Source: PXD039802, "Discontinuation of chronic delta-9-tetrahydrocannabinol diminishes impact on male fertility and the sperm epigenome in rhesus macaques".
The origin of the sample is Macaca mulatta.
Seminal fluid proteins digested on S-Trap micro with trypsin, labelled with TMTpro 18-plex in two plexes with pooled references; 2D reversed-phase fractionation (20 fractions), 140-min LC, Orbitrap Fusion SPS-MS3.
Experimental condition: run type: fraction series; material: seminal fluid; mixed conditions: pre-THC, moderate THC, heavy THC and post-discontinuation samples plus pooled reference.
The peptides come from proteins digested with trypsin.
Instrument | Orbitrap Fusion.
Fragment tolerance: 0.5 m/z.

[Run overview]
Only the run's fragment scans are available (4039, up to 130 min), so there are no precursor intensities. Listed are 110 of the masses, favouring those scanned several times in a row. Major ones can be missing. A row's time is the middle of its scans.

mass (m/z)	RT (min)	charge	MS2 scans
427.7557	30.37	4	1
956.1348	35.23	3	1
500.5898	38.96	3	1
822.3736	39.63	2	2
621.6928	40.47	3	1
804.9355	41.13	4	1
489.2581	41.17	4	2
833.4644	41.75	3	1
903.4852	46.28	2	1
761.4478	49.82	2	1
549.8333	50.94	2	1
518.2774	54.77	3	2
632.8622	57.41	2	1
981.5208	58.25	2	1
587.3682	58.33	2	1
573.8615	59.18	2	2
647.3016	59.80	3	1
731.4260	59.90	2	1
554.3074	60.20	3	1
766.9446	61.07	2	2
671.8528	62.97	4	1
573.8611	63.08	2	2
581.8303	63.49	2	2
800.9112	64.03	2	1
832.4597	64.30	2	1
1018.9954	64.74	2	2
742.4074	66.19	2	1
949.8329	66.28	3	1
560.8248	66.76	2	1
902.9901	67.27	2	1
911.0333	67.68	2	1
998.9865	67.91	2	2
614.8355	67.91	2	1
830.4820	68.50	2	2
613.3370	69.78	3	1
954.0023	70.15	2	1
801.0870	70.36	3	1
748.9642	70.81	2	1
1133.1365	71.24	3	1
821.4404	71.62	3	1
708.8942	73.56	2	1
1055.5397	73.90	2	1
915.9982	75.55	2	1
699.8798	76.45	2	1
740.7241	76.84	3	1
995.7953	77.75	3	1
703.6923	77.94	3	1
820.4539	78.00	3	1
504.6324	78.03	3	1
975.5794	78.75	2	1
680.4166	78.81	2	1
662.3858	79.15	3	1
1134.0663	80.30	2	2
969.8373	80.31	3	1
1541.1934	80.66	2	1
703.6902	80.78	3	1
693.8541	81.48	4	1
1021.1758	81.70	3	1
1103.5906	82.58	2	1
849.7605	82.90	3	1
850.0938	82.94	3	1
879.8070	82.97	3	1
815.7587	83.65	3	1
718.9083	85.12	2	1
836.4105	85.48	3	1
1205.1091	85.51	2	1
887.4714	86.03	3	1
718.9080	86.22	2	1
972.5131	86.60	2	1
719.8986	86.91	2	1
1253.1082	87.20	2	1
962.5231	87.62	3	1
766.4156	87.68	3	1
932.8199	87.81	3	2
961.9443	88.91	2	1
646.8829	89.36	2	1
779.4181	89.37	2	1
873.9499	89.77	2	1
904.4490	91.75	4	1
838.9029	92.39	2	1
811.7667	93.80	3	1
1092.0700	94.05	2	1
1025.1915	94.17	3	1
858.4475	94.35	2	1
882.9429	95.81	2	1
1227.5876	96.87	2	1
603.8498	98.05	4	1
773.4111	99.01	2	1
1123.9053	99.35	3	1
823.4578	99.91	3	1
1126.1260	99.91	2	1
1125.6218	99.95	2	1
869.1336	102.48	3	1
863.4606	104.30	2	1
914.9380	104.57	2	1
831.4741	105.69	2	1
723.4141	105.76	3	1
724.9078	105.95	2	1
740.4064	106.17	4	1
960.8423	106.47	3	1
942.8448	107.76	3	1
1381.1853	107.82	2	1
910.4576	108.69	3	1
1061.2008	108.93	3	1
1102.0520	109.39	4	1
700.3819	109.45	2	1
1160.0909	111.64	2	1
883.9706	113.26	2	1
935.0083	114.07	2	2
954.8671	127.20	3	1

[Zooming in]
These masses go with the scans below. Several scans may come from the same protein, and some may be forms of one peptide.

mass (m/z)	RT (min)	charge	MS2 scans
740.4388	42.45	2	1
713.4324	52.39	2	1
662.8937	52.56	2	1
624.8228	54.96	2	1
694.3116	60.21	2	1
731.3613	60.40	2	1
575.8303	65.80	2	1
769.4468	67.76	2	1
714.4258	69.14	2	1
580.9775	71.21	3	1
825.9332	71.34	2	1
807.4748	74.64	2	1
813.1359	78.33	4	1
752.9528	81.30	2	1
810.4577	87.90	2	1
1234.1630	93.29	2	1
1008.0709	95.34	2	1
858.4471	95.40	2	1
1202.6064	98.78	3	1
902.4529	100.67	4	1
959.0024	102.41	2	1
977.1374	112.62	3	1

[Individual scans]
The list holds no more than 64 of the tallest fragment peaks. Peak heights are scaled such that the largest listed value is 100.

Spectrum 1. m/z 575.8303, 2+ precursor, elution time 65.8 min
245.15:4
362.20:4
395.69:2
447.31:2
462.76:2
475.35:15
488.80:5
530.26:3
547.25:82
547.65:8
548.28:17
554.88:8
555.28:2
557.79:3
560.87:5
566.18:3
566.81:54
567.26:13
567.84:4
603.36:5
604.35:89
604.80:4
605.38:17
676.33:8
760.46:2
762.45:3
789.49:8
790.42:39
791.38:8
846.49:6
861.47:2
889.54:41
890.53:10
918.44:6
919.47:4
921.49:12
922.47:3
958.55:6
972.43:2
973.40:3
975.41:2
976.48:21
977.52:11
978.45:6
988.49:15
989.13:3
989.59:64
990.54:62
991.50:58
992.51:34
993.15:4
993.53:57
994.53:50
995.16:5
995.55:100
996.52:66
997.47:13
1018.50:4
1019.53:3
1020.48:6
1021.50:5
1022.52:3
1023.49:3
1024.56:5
Peaks accounted for: y(4) (547.25); y(5) (676.33); y(6) (789.49); b(1) (362.20); b(2) (475.35); b(3) (604.35); b(4) (790.42); b(5) (889.54); b(6) (976.48); y(2)-NH3 (245.15); y(4)-NH3 (530.26); b(6)-H2O (958.55); a(2) (447.31); a(4) (762.45); a(5) (861.47); precursor-H2O^2+ (566.81); b(4) M+1 (791.38); b(5) M+1 (890.53); b(6) M+1 (977.52)
Top hit: [TMTpro]-GLEWVSR - near certain, 99%
Protein: IGHV3-124*01 (IGHV3-124, A0AA48P8F9)

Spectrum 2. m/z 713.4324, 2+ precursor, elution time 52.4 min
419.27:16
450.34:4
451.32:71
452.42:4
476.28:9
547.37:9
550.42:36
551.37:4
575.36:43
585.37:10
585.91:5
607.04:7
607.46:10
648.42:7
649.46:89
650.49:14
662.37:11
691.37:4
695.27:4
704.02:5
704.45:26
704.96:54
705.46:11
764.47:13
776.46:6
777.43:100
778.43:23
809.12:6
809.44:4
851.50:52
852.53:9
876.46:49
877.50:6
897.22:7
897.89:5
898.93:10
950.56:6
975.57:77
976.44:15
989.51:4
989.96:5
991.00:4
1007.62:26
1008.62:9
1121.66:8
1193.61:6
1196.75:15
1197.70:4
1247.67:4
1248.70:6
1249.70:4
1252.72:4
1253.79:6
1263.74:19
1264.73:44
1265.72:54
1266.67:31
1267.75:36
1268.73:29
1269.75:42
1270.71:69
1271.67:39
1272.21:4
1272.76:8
Peaks accounted for: y(1) (451.32); y(2) (550.42); y(3) (649.46); y(4) (764.47); y(5) (851.50); y(6) (950.56); y(7) (1007.62); b(1) (419.27); b(2) (476.28); b(3) (575.36); b(4) (662.37); b(5) (777.43); b(6) (876.46); b(7) (975.57); y(7)-H2O (989.51); a(3) (547.37); precursor-H2O^2+ (704.45); y(1) M+1 (452.42); y(2) M+1 (551.37); y(3) M+1 (650.49); b(5) M+1 (778.43); y(5) M+1 (852.53); b(6) M+1 (877.50); b(7) M+1 (976.44); y(7) M+1 (1008.62)
Top hit: [TMTpro]-NGVSDVVK[TMTpro] - near certain, 99%
Protein: L-lactate dehydrogenase (LDHC, F6R1L3)

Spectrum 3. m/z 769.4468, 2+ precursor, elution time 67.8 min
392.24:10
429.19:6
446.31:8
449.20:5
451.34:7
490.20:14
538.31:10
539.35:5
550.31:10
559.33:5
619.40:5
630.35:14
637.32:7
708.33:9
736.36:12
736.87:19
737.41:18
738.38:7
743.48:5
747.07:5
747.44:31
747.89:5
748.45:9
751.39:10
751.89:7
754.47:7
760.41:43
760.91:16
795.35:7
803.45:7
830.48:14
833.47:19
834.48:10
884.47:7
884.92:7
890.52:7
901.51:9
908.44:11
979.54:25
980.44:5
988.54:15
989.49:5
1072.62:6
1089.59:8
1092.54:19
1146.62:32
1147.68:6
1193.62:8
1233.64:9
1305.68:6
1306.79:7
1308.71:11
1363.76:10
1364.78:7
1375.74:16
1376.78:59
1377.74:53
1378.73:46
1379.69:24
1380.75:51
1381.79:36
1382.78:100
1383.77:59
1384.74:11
Peaks accounted for: y(4) (446.31); y(5) (559.33); y(6) (630.35); y(7) (743.48); y(8) (830.48); y(9) (901.51); y(9)^2+ (451.34); y(10) (988.54); y(11) (1089.59); y(12) (1146.62); b(1) (392.24); b(2) (449.20); b(3) (550.31); b(4) (637.32); b(5) (708.33); b(6) (795.35); b(7) (908.44); b(8) (979.54); b(9) (1092.54); b(10) (1193.62); b(12) (1363.76); y(4)-NH3 (429.19); y(9)-NH3 (884.47); y(11)-NH3 (1072.62); b(4)-H2O (619.40); b(7)-H2O (890.52); precursor-H2O^2+ (760.41); b(8) M+1 (980.44); y(10) M+1 (989.49); y(12) M+1 (1147.68); b(12) M+1 (1364.78)
Top hit: [TMTpro]-SGTSASLAITGLR - near certain, 99%
Protein: Ig-like domain-containing protein (A0A1D5R940)

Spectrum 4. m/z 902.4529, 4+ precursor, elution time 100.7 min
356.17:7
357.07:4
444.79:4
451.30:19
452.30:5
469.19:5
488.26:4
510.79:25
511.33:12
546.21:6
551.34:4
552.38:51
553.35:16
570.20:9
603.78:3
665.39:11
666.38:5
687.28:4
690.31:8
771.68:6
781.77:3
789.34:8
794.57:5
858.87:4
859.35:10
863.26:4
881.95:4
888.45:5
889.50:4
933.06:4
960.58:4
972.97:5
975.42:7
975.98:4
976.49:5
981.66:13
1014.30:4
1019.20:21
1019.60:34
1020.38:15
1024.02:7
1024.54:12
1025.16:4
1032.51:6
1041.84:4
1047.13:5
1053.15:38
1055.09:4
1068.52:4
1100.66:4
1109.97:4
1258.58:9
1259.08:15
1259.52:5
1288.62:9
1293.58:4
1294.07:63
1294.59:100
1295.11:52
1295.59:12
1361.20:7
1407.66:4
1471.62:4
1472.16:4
Peaks accounted for: y(1) (451.30); y(2) (552.38); y(3) (665.39); y(4) (794.57); y(6)^2+ (510.79); y(7)^2+ (546.21); y(19)^3+ (859.35); b(4) (690.31); b(5) (789.34); b(6) (888.45); b(7) (975.42); b(8) (1032.51); b(15)^2+ (972.97); b(20)^2+ (1259.08); b(21)^2+ (1294.59); b(24)^2+ (1471.62); y(1) M+1 (452.30); y(2) M+1 (553.35); y(3) M+1 (666.38)
Top hit: [TMTpro]-N[Deamidated]GVNVVSGPIFDYNYDGHFDAPEEITK[TMTpro] - very likely, 85%; or [TMTpro]-NGVN[Deamidated]VVSGPIFDYNYDGHFDAPEEITK[TMTpro] - long shot, 10%
These differ only in where the modification sits.
Protein: Ectonucleotide pyrophosphatase/phosphodiesterase family member 3 (EGK_15350, G7MQD3)

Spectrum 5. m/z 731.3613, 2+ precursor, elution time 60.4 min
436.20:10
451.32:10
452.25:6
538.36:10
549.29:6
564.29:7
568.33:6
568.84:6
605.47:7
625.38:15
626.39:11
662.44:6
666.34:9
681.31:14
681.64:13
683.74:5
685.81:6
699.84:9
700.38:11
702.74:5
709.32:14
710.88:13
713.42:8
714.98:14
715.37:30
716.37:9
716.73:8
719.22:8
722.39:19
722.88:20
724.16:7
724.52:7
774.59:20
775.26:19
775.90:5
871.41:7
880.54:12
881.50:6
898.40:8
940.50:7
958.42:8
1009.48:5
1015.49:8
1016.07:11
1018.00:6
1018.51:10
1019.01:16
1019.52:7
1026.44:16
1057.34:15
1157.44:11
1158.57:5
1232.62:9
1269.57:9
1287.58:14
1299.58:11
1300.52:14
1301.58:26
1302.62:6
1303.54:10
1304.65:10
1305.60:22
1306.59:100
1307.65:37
Peaks accounted for: y(7) (898.40); y(8) (1026.44); b(1) (436.20); b(2) (564.29); b(3) (724.16); b(4) (871.41); b(5) (958.42); b(6) (1057.34); b(8) (1287.58); y(8)-NH3 (1009.48); b(5)-H2O (940.50); b(8)-H2O (1269.57); precursor-H2O^2+ (722.39)
Top hit: [TMTpro]-MQC[Carbamidomethyl]FSVTER - near certain, 99%
Protein: Growth arrest-specific protein 6 (GAS6, A0A5F8AP62)

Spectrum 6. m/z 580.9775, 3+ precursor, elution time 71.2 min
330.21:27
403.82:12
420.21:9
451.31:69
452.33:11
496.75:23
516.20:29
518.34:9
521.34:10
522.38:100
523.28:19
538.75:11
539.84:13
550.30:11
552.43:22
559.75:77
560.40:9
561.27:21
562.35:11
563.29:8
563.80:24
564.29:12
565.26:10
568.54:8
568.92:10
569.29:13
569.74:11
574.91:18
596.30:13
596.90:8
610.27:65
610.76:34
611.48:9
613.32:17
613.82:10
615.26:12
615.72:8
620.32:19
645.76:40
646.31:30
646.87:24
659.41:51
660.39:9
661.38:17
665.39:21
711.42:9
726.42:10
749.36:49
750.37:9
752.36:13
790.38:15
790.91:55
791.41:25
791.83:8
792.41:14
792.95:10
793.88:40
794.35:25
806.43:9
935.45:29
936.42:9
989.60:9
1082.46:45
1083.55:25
Peaks accounted for: y(1) (451.31); y(2) (522.38); y(3) (659.41); y(3)^2+ (330.21); y(4) (806.43); y(4)^2+ (403.82); y(5)^2+ (496.75); y(6)^2+ (561.27); y(8)^2+ (661.38); b(1) (420.21); b(3) (620.32); b(4) (749.36); b(5) (935.45); b(6) (1082.46); b(7)^2+ (610.27); b(8)^2+ (645.76); y(1) M+1 (452.33); y(2) M+1 (523.28); y(3) M+1 (660.39); b(4) M+1 (750.37); b(5) M+1 (936.42); b(6) M+1 (1083.55)
Top hit: [TMTpro]-DAEEWFHAK[TMTpro] - near certain, 99%
Protein: Keratin 13 (KRT13, A0A1D5Q3N1) (or a close relative)

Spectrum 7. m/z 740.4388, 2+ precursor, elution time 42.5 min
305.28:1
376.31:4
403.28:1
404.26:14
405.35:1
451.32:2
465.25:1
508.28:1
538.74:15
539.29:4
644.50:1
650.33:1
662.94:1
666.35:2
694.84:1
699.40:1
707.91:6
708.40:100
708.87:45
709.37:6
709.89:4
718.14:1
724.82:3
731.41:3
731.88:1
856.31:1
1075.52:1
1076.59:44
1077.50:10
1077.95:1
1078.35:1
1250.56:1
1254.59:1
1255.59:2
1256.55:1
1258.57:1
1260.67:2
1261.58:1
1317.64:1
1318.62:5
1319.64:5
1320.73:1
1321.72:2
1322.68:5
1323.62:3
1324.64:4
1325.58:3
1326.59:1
Peaks accounted for: y(7) (1076.59); y(7)^2+ (538.74); b(1) (404.26); a(1) (376.31); precursor-H2O^2+ (731.41); b(1) M+1 (405.35); y(7) M+1 (1077.50)
Top hit: [TMTpro]-VPPSESQK[TMTpro] - likely, 75%; or anything else - long shot, 25%
Protein: Ectonucleotide pyrophosphatase/phosphodiesterase family member 3 (EGK_15350, G7MQD3), if the peptide is right

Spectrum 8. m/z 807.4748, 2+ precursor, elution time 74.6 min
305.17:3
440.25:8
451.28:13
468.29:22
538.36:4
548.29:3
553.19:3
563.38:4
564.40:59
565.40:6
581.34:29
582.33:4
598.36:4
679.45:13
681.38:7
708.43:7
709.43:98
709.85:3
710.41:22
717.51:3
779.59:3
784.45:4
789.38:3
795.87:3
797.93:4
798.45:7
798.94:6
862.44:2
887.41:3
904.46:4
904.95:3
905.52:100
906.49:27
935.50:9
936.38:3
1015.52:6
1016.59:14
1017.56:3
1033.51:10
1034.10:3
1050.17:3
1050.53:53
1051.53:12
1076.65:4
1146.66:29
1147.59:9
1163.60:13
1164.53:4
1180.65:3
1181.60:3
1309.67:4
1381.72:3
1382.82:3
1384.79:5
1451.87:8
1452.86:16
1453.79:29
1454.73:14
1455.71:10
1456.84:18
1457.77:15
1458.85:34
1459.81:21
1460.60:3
Peaks accounted for: y(1) (451.28); y(2) (564.40); y(3) (679.45); y(5) (905.52); y(7) (1146.66); b(1) (468.29); b(2) (581.34); b(3) (709.43); b(5) (935.50); b(6) (1050.53); b(7) (1163.60); y(5)-H2O (887.41); y(6)-H2O (1015.52); y(6)-NH3 (1016.59); b(2)-H2O (563.38); b(4)-NH3 (789.38); a(1) (440.25); a(3) (681.38); y(6) or b(6)-NH3 (1033.51); precursor-H2O^2+ (798.45); y(2) M+1 (565.40); b(2) M+1 (582.33); y(5) M+1 (906.49); b(5) M+1 (936.38); y(6)-NH3 M+1 (1017.56); b(6) M+1 (1051.53); y(7) M+1 (1147.59); b(7) M+1 (1164.53)
Top hit: [TMTpro]-YLQPEDLK[TMTpro] - near certain, 99%
Protein: N-fatty-acyl-amino acid synthase/hydrolase PM20D1 (EGK_01735, G7MES3)

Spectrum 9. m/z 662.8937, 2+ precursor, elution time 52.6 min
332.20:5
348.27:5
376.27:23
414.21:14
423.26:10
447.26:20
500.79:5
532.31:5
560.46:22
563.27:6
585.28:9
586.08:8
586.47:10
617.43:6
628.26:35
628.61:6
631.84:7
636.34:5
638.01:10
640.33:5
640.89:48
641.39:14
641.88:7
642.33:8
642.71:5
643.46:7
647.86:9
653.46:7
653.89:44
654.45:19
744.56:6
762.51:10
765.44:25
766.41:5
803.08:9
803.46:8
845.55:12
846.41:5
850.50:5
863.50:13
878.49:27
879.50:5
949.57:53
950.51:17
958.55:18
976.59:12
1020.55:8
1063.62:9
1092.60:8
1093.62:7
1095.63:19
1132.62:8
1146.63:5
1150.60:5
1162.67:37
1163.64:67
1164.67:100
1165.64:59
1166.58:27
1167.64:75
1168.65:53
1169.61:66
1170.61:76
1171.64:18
Peaks accounted for: y(5) (563.27); y(7) (765.44); y(8) (878.49); y(9) (949.57); b(1) (376.27); b(2) (447.26); b(3) (560.46); b(5) (762.51); b(6) (863.50); b(7) (976.59); b(8) (1063.62); b(9) (1150.60); y(3)-NH3 (332.20); b(5)-H2O (744.56); b(6)-H2O (845.55); b(7)-H2O (958.55); b(9)-H2O (1132.62); a(1) (348.27); a(3) (532.31); precursor-H2O^2+ (653.89); y(7) M+1 (766.41); b(6)-H2O M+1 (846.41); y(8) M+1 (879.50); y(9) M+1 (950.51)
Top hit: [TMTpro]-AALTTTISSR - near certain, 99%
Protein: Methylthioribose-1-phosphate isomerase (MRI1, A0A1D5RI63)

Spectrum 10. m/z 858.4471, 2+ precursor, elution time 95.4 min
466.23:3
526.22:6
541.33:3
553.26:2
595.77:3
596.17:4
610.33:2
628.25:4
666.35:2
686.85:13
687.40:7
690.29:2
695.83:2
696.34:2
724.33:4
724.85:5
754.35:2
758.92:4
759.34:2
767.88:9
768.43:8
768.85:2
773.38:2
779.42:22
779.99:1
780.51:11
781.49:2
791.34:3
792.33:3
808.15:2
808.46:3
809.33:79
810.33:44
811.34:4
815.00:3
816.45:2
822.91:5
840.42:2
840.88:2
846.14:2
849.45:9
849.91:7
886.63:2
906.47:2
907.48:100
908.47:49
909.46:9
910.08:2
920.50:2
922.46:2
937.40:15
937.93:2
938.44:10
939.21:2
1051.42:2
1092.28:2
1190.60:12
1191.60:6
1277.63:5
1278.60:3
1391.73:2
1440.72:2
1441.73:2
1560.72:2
Peaks accounted for: none made
Top hit: unassigned

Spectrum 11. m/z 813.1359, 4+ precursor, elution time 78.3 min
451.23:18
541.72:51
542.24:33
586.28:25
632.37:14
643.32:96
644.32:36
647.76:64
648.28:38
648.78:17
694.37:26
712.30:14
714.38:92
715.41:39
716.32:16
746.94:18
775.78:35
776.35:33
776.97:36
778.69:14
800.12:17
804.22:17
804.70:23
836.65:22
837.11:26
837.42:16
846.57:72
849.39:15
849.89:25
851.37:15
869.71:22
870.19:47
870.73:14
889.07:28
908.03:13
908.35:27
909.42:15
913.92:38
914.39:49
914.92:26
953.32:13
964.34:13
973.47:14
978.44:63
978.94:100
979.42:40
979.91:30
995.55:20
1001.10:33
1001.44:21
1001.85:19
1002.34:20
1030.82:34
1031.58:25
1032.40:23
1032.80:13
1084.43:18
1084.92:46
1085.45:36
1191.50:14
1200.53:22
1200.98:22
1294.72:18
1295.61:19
Peaks accounted for: y(6) (586.28); y(7) (643.32); y(8) (714.38); y(9) (851.37); y(10) (908.35); y(11) (995.55); y(12)^2+ (541.72); y(14) (1294.72); y(14)^2+ (647.76); y(15)^2+ (712.30); y(16)^2+ (776.97); b(9)^2+ (694.37); b(10)^2+ (775.78); b(11)^2+ (849.39); b(12)^2+ (913.92); b(13)^2+ (978.94); b(15)^2+ (1084.92); b(18)^2+ (1200.53); y(7) M+1 (644.32); y(8) M+1 (715.41); y(10) M+1 (909.42)
Top hit: [TMTpro]-AERPSFYTMYFEEPDSSGHAGGPVSAR - near certain, 99%
Protein: Ectonucleotide pyrophosphatase/phosphodiesterase family member 3 (EGK_15350, G7MQD3)

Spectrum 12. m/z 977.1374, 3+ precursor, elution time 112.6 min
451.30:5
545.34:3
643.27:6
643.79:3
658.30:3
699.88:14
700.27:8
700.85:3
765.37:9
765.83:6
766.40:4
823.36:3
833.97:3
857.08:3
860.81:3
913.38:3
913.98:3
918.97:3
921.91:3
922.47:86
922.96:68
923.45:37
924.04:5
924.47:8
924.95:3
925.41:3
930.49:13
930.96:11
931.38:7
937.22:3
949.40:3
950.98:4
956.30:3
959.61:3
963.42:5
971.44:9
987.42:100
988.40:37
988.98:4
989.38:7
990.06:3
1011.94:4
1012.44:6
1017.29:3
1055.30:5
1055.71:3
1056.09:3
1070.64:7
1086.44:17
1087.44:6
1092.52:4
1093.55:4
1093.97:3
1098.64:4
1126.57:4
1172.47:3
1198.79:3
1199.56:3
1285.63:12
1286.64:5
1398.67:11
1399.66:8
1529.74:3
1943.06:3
Peaks accounted for: y(3) (451.30); y(7) (987.42); y(8) (1086.44); y(9) (1199.56); b(5) (823.36); b(8) (1172.47); b(9) (1285.63); b(10) (1398.67); b(10)^2+ (699.88); b(11) (1529.74); b(11)^2+ (765.37); b(14)^2+ (922.47); b(15) (1943.06); b(17)^2+ (1093.97); b(13)-H2O^2+ (857.08); precursor-H2O^3+ (971.44); y(7) M+1 (988.40); y(8) M+1 (1087.44); b(9) M+1 (1286.64); b(10) M+1 (1399.66)
Top hit: [TMTpro]-TSDSQYDALIMSNLVPM[Oxidation]YEEFR - very likely, 90%
Protein: Ectonucleotide pyrophosphatase/phosphodiesterase family member 3 (EGK_15350, G7MQD3)

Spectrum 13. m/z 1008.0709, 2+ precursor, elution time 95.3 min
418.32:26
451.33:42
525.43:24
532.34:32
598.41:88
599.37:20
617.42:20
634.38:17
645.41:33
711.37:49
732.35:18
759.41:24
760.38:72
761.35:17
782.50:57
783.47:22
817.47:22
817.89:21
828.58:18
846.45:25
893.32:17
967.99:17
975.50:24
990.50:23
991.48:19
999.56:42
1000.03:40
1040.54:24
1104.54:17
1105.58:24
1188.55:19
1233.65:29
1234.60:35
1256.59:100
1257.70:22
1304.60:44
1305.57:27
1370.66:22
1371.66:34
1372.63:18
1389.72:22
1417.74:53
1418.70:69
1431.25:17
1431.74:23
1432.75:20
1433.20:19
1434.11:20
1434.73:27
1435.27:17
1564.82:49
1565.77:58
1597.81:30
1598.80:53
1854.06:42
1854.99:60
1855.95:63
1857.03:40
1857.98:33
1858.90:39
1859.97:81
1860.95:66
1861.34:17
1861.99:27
Peaks accounted for: y(1) (451.33); y(2) (598.41); y(3) (711.37); y(4) (782.50); y(6) (1040.54); y(8) (1256.59); y(9) (1370.66); y(11) (1597.81); b(1) (418.32); b(2) (532.34); b(3) (645.41); b(4) (759.41); b(5) (846.45); b(6) (975.50); b(7) (1104.54); b(8) (1233.65); b(9) (1304.60); b(10) (1417.74); b(11) (1564.82); b(5)-H2O (828.58); a(3) (617.42); a(10) (1389.72); precursor-NH3^2+ (1000.03); y(2) M+1 (599.37); y(4) M+1 (783.47); y(8) M+1 (1257.70); b(9) M+1 (1305.57); b(11) M+1 (1565.77)
Top hit: [TMTpro]-INLNSEEEALFK[TMTpro] - near certain, 99%
Protein: L-lactate dehydrogenase (LDHC, F6R1L3)

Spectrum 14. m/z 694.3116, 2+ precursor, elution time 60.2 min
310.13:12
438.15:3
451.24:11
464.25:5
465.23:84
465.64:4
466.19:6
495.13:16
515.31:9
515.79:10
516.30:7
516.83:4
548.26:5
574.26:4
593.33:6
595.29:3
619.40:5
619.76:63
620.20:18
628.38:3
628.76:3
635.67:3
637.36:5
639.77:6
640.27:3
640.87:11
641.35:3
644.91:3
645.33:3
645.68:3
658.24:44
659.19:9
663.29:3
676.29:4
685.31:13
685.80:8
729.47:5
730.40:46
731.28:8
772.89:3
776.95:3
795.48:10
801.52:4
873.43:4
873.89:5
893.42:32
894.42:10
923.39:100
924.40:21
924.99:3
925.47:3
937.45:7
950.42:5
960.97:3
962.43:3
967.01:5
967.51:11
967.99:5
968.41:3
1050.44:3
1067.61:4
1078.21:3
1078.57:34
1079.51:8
Peaks accounted for: none made
Top hit: unidentified

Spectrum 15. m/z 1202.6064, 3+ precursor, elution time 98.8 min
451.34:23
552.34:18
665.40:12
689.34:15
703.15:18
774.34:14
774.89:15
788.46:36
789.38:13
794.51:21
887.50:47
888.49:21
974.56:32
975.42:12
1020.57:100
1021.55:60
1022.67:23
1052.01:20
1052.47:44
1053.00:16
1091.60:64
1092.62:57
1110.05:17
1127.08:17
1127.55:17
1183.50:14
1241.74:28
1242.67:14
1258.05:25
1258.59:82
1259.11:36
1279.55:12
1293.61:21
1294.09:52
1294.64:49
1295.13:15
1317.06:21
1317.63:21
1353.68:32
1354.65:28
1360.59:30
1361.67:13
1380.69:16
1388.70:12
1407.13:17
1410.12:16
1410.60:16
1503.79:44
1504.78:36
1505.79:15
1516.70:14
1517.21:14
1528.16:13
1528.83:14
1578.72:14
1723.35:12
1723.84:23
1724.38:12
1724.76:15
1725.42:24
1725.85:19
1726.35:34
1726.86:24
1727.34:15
Against scan 4, this peptide measures about 0.99 Da lighter. Recurring here: that scan's b(20)^2+, y(1), y(2), y(3) and y(4).
Peaks accounted for: y(1) (451.34); y(2) (552.34); y(3) (665.40); y(4) (794.51); y(6) (1020.57); y(7) (1091.60); y(9) (1353.68); y(11)^2+ (774.34); y(15)^2+ (1052.47); y(17)^2+ (1183.50); y(20)^2+ (1317.06); y(21)^2+ (1360.59); y(22)^2+ (1410.12); y(24)^2+ (1516.70); b(4) (689.34); b(5) (788.46); b(6) (887.50); b(7) (974.56); b(10) (1241.74); b(11) (1388.70); b(12) (1503.79); b(18)^2+ (1127.55); b(20)^2+ (1258.59); b(21)^2+ (1294.09); b(23)^2+ (1407.13); b(25)^2+ (1528.16); b(26)^2+ (1578.72); b(5) M+1 (789.38); b(6) M+1 (888.49); b(7) M+1 (975.42); y(6) M+1 (1021.55); b(10) M+1 (1242.67); y(9) M+1 (1354.65); b(12) M+1 (1504.78)
Top hit: [TMTpro]-NGVNVVSGPIFDYNYDGHFDAPEEITK[TMTpro] - near certain, 99%
Protein: Ectonucleotide pyrophosphatase/phosphodiesterase family member 3 (EGK_15350, G7MQD3)

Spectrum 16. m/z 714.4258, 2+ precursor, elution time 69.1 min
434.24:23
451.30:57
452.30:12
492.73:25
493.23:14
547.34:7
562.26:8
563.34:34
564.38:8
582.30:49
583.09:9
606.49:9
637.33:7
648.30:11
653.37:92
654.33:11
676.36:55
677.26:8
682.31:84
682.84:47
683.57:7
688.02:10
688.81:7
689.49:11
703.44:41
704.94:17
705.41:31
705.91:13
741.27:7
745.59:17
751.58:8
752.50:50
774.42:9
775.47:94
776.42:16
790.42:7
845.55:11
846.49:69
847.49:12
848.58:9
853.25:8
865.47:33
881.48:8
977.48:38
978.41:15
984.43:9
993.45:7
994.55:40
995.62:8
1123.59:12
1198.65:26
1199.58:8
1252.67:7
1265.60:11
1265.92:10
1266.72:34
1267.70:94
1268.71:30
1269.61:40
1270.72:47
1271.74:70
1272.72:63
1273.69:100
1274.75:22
Peaks accounted for: y(1) (451.30); y(2) (582.30); y(3) (653.37); y(4) (752.50); y(5) (865.47); y(6) (994.55); b(1) (434.24); b(2) (563.34); b(3) (676.36); b(4) (775.47); b(5) (846.49); b(6) (977.48); a(3) (648.30); precursor-H2O^2+ (705.41); y(1) M+1 (452.30); b(2) M+1 (564.38); y(3) M+1 (654.33); b(3) M+1 (677.26); b(4) M+1 (776.42); b(5) M+1 (847.49); b(6) M+1 (978.41); y(6) M+1 (995.62)
Top hit: [TMTpro]-EELVAMK[TMTpro] - near certain, 99%
Protein: N-fatty-acyl-amino acid synthase/hydrolase PM20D1 (EGK_01735, G7MES3)

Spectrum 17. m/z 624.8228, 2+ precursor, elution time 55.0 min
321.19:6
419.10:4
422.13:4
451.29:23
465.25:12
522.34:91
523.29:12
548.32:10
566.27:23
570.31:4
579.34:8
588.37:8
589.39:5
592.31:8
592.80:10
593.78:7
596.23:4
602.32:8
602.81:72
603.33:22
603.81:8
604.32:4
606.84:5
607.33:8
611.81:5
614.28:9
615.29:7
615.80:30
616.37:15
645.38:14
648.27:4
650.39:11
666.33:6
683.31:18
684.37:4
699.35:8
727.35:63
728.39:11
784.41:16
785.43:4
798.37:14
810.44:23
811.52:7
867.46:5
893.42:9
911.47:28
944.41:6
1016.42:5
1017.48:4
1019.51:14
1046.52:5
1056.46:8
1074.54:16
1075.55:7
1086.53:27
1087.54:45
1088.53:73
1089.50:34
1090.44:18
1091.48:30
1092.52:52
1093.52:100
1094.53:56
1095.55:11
Peaks accounted for: y(5) (683.31); y(6) (784.41); b(1) (465.25); b(2) (566.27); b(4) (810.44); b(5) (911.47); b(6) (1074.54); y(2)-NH3 (321.19); y(3)-NH3 (422.13); y(5)-NH3 (666.33); b(2)-H2O (548.32); b(3)-H2O (645.38); b(5)-H2O (893.42); b(6)-H2O (1056.46); a(6) (1046.52); precursor-H2O^2+ (615.80); y(5) M+1 (684.37); y(6) M+1 (785.43); b(4) M+1 (811.52); b(6) M+1 (1075.55)
Top hit: [TMTpro]-C[Carbamidomethyl]TPFTYR - very likely, 90%
Protein: Putative protease inhibitor WAP8 (EGK_02358, F7HTE2)

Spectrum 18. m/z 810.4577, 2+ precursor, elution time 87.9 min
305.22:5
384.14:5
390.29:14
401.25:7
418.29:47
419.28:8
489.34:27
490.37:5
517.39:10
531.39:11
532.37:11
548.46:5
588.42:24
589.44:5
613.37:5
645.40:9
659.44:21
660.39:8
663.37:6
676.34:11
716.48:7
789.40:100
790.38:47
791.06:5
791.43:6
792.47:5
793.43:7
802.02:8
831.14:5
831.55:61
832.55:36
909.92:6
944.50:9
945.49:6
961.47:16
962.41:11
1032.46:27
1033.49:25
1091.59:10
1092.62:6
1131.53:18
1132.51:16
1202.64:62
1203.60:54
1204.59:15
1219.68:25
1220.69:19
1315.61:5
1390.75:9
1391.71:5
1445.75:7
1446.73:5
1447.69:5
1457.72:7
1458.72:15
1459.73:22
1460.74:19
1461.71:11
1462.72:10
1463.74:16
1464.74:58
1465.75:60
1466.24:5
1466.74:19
Peaks accounted for: y(3) (401.25); y(5) (676.34); y(6) (789.40); y(8) (961.47); y(9) (1032.46); y(10) (1131.53); y(11) (1202.64); b(1) (418.29); b(2) (489.34); b(3) (588.42); b(4) (659.44); b(5) (716.48); b(6) (831.55); b(7) (944.50); b(8) (1091.59); b(9) (1219.68); b(11) (1445.75); y(3)-NH3 (384.14); a(1) (390.29); b(1) M+1 (419.28); b(2) M+1 (490.37); b(3) M+1 (589.44); b(4) M+1 (660.39); y(6) M+1 (790.38); b(6) M+1 (832.55); b(7) M+1 (945.49); y(8) M+1 (962.41); b(8) M+1 (1092.62); y(10) M+1 (1132.51); y(11) M+1 (1203.60); b(9) M+1 (1220.69); b(11) M+1 (1446.73)
Top hit: [TMTpro]-IAVAGDLFQPER - near certain, 99%
Protein: Growth arrest-specific protein 6 (GAS6, A0A5F8AP62)

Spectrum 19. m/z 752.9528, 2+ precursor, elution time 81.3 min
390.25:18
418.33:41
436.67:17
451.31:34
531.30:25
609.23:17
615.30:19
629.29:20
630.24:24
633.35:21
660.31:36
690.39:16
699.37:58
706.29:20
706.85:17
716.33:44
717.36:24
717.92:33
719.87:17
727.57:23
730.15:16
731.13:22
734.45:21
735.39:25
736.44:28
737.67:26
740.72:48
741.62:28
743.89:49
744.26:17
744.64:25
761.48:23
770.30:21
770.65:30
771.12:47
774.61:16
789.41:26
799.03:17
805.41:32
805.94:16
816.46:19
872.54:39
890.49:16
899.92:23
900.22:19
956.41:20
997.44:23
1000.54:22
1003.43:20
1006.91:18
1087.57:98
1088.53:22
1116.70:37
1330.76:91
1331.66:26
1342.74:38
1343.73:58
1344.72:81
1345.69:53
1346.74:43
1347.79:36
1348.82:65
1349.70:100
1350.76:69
Peaks accounted for: y(6) (716.33); y(8) (872.54); y(8)^2+ (436.67); y(9) (1000.54); y(10) (1087.57); b(1) (418.33); b(3) (633.35); b(4) (690.39); b(5) (789.41); b(6) (890.49); b(8) (1116.70); b(10) (1330.76); a(1) (390.25); a(5) (761.48); y(5) or b(3)-H2O (615.30); precursor-H2O^2+ (743.89); y(6) M+1 (717.36); y(10) M+1 (1088.53); b(10) M+1 (1331.66)
Top hit: [TMTpro]-LSQGVTLIVDR - near certain, 99%
Protein: Thymidylate kinase (DTYMK, F7H337)

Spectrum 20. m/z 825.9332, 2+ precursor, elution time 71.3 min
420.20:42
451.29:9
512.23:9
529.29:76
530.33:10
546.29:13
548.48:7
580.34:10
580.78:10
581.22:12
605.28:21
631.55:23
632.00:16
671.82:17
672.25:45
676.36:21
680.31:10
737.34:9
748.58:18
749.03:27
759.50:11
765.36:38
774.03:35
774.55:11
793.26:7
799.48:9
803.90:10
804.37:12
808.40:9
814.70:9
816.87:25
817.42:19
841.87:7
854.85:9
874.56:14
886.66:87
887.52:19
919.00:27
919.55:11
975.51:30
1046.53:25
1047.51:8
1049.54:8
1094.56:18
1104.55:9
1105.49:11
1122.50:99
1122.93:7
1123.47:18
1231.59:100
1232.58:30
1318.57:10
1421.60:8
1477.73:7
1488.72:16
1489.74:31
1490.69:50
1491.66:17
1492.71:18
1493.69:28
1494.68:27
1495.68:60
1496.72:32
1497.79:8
Peaks accounted for: y(5) (529.29); y(6) (676.36); y(8) (886.66); y(9) (1046.53); y(11) (1231.59); b(1) (420.20); b(3) (605.28); b(4) (765.36); b(6) (975.51); b(7) (1122.50); b(9) (1318.57); y(5)-NH3 (512.23); b(7)-H2O (1104.55); b(7)-NH3 (1105.49); a(4) (737.34); a(7) (1094.56); precursor-H2O^2+ (816.87); y(5) M+1 (530.33); y(8) M+1 (887.52); y(9) M+1 (1047.51); y(11) M+1 (1232.58)
Top hit: [TMTpro]-DGQC[Carbamidomethyl]PLFPVTGR - near certain, 99%
Protein: Putative protease inhibitor WAP8 (EGK_02358, F7HTE2)

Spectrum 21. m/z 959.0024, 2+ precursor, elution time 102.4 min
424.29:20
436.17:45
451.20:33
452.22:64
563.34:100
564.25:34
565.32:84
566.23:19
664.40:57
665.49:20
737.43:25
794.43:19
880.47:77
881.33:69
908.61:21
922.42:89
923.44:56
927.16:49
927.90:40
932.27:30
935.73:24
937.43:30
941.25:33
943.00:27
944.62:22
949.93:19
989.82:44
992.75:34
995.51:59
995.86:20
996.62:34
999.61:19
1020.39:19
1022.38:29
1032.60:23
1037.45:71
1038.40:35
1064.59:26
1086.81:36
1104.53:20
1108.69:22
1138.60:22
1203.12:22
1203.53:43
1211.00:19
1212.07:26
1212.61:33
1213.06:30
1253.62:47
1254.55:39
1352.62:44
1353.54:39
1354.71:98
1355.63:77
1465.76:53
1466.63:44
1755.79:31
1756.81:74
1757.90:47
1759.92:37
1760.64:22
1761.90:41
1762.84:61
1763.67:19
Peaks accounted for: y(5) (563.34); y(8) (922.42); y(9) (1037.45); y(11) (1253.62); y(12) (1352.62); y(13) (1465.76); b(1) (452.22); b(2) (565.32); b(3) (664.40); b(5) (880.47); b(6) (995.51); b(7) (1108.69); b(9) (1354.71); y(9)-NH3 (1020.39); a(1) (424.29); a(4) (737.43); precursor-H2O^2+ (949.93); y(5) M+1 (564.25); b(2) M+1 (566.23); b(3) M+1 (665.49); y(8) M+1 (923.44); y(9) M+1 (1038.40); y(11) M+1 (1254.55); y(12) M+1 (1353.54); b(9) M+1 (1355.63); y(13) M+1 (1466.63)
Top hit: [TMTpro]-FLVTDDIMDSSLTR - near certain, 99%
Protein: Farnesyl pyrophosphate synthase (FDPS, H9YVT1)

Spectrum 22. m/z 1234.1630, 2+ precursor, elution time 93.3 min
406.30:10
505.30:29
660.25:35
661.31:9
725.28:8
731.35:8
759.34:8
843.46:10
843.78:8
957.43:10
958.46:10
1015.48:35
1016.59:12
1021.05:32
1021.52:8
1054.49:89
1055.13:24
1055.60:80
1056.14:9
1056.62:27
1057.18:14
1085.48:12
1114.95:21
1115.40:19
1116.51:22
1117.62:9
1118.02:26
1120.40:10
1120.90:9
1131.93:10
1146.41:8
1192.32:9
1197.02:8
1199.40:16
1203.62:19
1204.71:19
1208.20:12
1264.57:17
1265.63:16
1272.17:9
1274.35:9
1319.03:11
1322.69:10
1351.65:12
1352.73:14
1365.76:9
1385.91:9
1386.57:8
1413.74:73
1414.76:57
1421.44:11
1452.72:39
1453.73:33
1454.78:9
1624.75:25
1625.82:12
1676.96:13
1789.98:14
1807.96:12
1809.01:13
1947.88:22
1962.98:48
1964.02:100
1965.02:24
Peaks accounted for: y(5) (660.25); y(6) (759.34); y(8) (957.43); y(9) (1054.49); y(11) (1264.57); y(12) (1351.65); y(13) (1452.72); y(15) (1624.75); y(18) (1962.98); b(1) (406.30); b(2) (505.30); b(5) (843.46); b(7) (1015.48); b(8) (1116.51); b(9) (1203.62); b(11) (1413.74); b(15) (1807.96); b(15)-H2O (1789.98); y(5) M+1 (661.31); b(7) M+1 (1016.59); b(8) M+1 (1117.62); y(11) M+1 (1265.63); b(11) M+1 (1414.76); y(13) M+1 (1453.73); y(15) M+1 (1625.82); b(15) M+1 (1809.01)
Top hit: [TMTpro]-TVPQLGDTSPLPPTVPDC[Carbamidomethyl]LR - near certain, 99%
Protein: Ectonucleotide pyrophosphatase/phosphodiesterase family member 3 (EGK_15350, G7MQD3)

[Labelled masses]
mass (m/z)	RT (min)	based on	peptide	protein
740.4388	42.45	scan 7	[TMTpro]-VPPSESQK[TMTpro] (uncertain)	Ectonucleotide pyrophosphatase/phosphodiesterase family member 3 (G7MQD3), if the peptide is right
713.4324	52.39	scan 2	[TMTpro]-NGVSDVVK[TMTpro]	LDHC
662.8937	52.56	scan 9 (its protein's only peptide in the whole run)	[TMTpro]-AALTTTISSR	MRI1 (rests on one peptide)
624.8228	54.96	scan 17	[TMTpro]-C[Carbamidomethyl]TPFTYR	Putative protease inhibitor WAP8 (F7HTE2)
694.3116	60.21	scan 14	unknown	-
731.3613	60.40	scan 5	[TMTpro]-MQC[Carbamidomethyl]FSVTER	GAS6
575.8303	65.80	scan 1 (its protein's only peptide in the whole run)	[TMTpro]-GLEWVSR	IGHV3-124 (rests on one peptide)
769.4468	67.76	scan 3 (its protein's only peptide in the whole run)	[TMTpro]-SGTSASLAITGLR	Ig-like domain-containing protein (A0A1D5R940) (rests on one peptide)
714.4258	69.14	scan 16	[TMTpro]-EELVAMK[TMTpro]	N-fatty-acyl-amino acid synthase/hydrolase PM20D1 (G7MES3)
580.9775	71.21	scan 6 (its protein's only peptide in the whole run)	[TMTpro]-DAEEWFHAK[TMTpro]	KRT13 (or a close relative) (rests on one peptide)
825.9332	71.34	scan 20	[TMTpro]-DGQC[Carbamidomethyl]PLFPVTGR	Putative protease inhibitor WAP8 (F7HTE2)
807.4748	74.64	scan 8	[TMTpro]-YLQPEDLK[TMTpro]	N-fatty-acyl-amino acid synthase/hydrolase PM20D1 (G7MES3)
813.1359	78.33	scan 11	[TMTpro]-AERPSFYTMYFEEPDSSGHAGGPVSAR	Ectonucleotide pyrophosphatase/phosphodiesterase family member 3 (G7MQD3)
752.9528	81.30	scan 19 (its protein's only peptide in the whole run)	[TMTpro]-LSQGVTLIVDR	DTYMK (rests on one peptide)
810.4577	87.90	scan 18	[TMTpro]-IAVAGDLFQPER	GAS6
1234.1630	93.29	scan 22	[TMTpro]-TVPQLGDTSPLPPTVPDC[Carbamidomethyl]LR	Ectonucleotide pyrophosphatase/phosphodiesterase family member 3 (G7MQD3)
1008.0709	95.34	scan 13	[TMTpro]-INLNSEEEALFK[TMTpro]	LDHC
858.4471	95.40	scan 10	unknown	-
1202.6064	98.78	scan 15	[TMTpro]-NGVNVVSGPIFDYNYDGHFDAPEEITK[TMTpro]	Ectonucleotide pyrophosphatase/phosphodiesterase family member 3 (G7MQD3)
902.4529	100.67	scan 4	[TMTpro]-N[Deamidated]GVNVVSGPIFDYNYDGHFDAPEEITK[TMTpro] (site uncertain)	Ectonucleotide pyrophosphatase/phosphodiesterase family member 3 (G7MQD3)
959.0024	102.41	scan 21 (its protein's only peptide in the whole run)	[TMTpro]-FLVTDDIMDSSLTR	FDPS (rests on one peptide)
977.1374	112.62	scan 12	[TMTpro]-TSDSQYDALIMSNLVPM[Oxidation]YEEFR	Ectonucleotide pyrophosphatase/phosphodiesterase family member 3 (G7MQD3)

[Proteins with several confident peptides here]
- Scans 2 and 13: 2 peptides of L-lactate dehydrogenase (LDHC, F6R1L3). These scans cover residues 316-335 of its 343 residues.
- Scans 4, 11, 12, 15 and 22: 4 peptides of Ectonucleotide pyrophosphatase/phosphodiesterase family member 3 (EGK_15350, G7MQD3). These scans cover residues 311-337, 646-665, 700-721 and 740-766 of its 874 residues. Scan 7 may belong here too.
- Scans 5 and 18: 2 peptides of Growth arrest-specific protein 6 (GAS6, A0A5F8AP62). These scans cover residues 409-420 and 474-482 of its 684 residues.
- Scans 8 and 16: 2 peptides of N-fatty-acyl-amino acid synthase/hydrolase PM20D1 (EGK_01735, G7MES3). These scans cover residues 46-52 and 454-461 of its 502 residues.
- Scans 17 and 20: 2 peptides of Putative protease inhibitor WAP8 (EGK_02358, F7HTE2). These scans cover residues 119-125 and 150-161 of its 243 residues.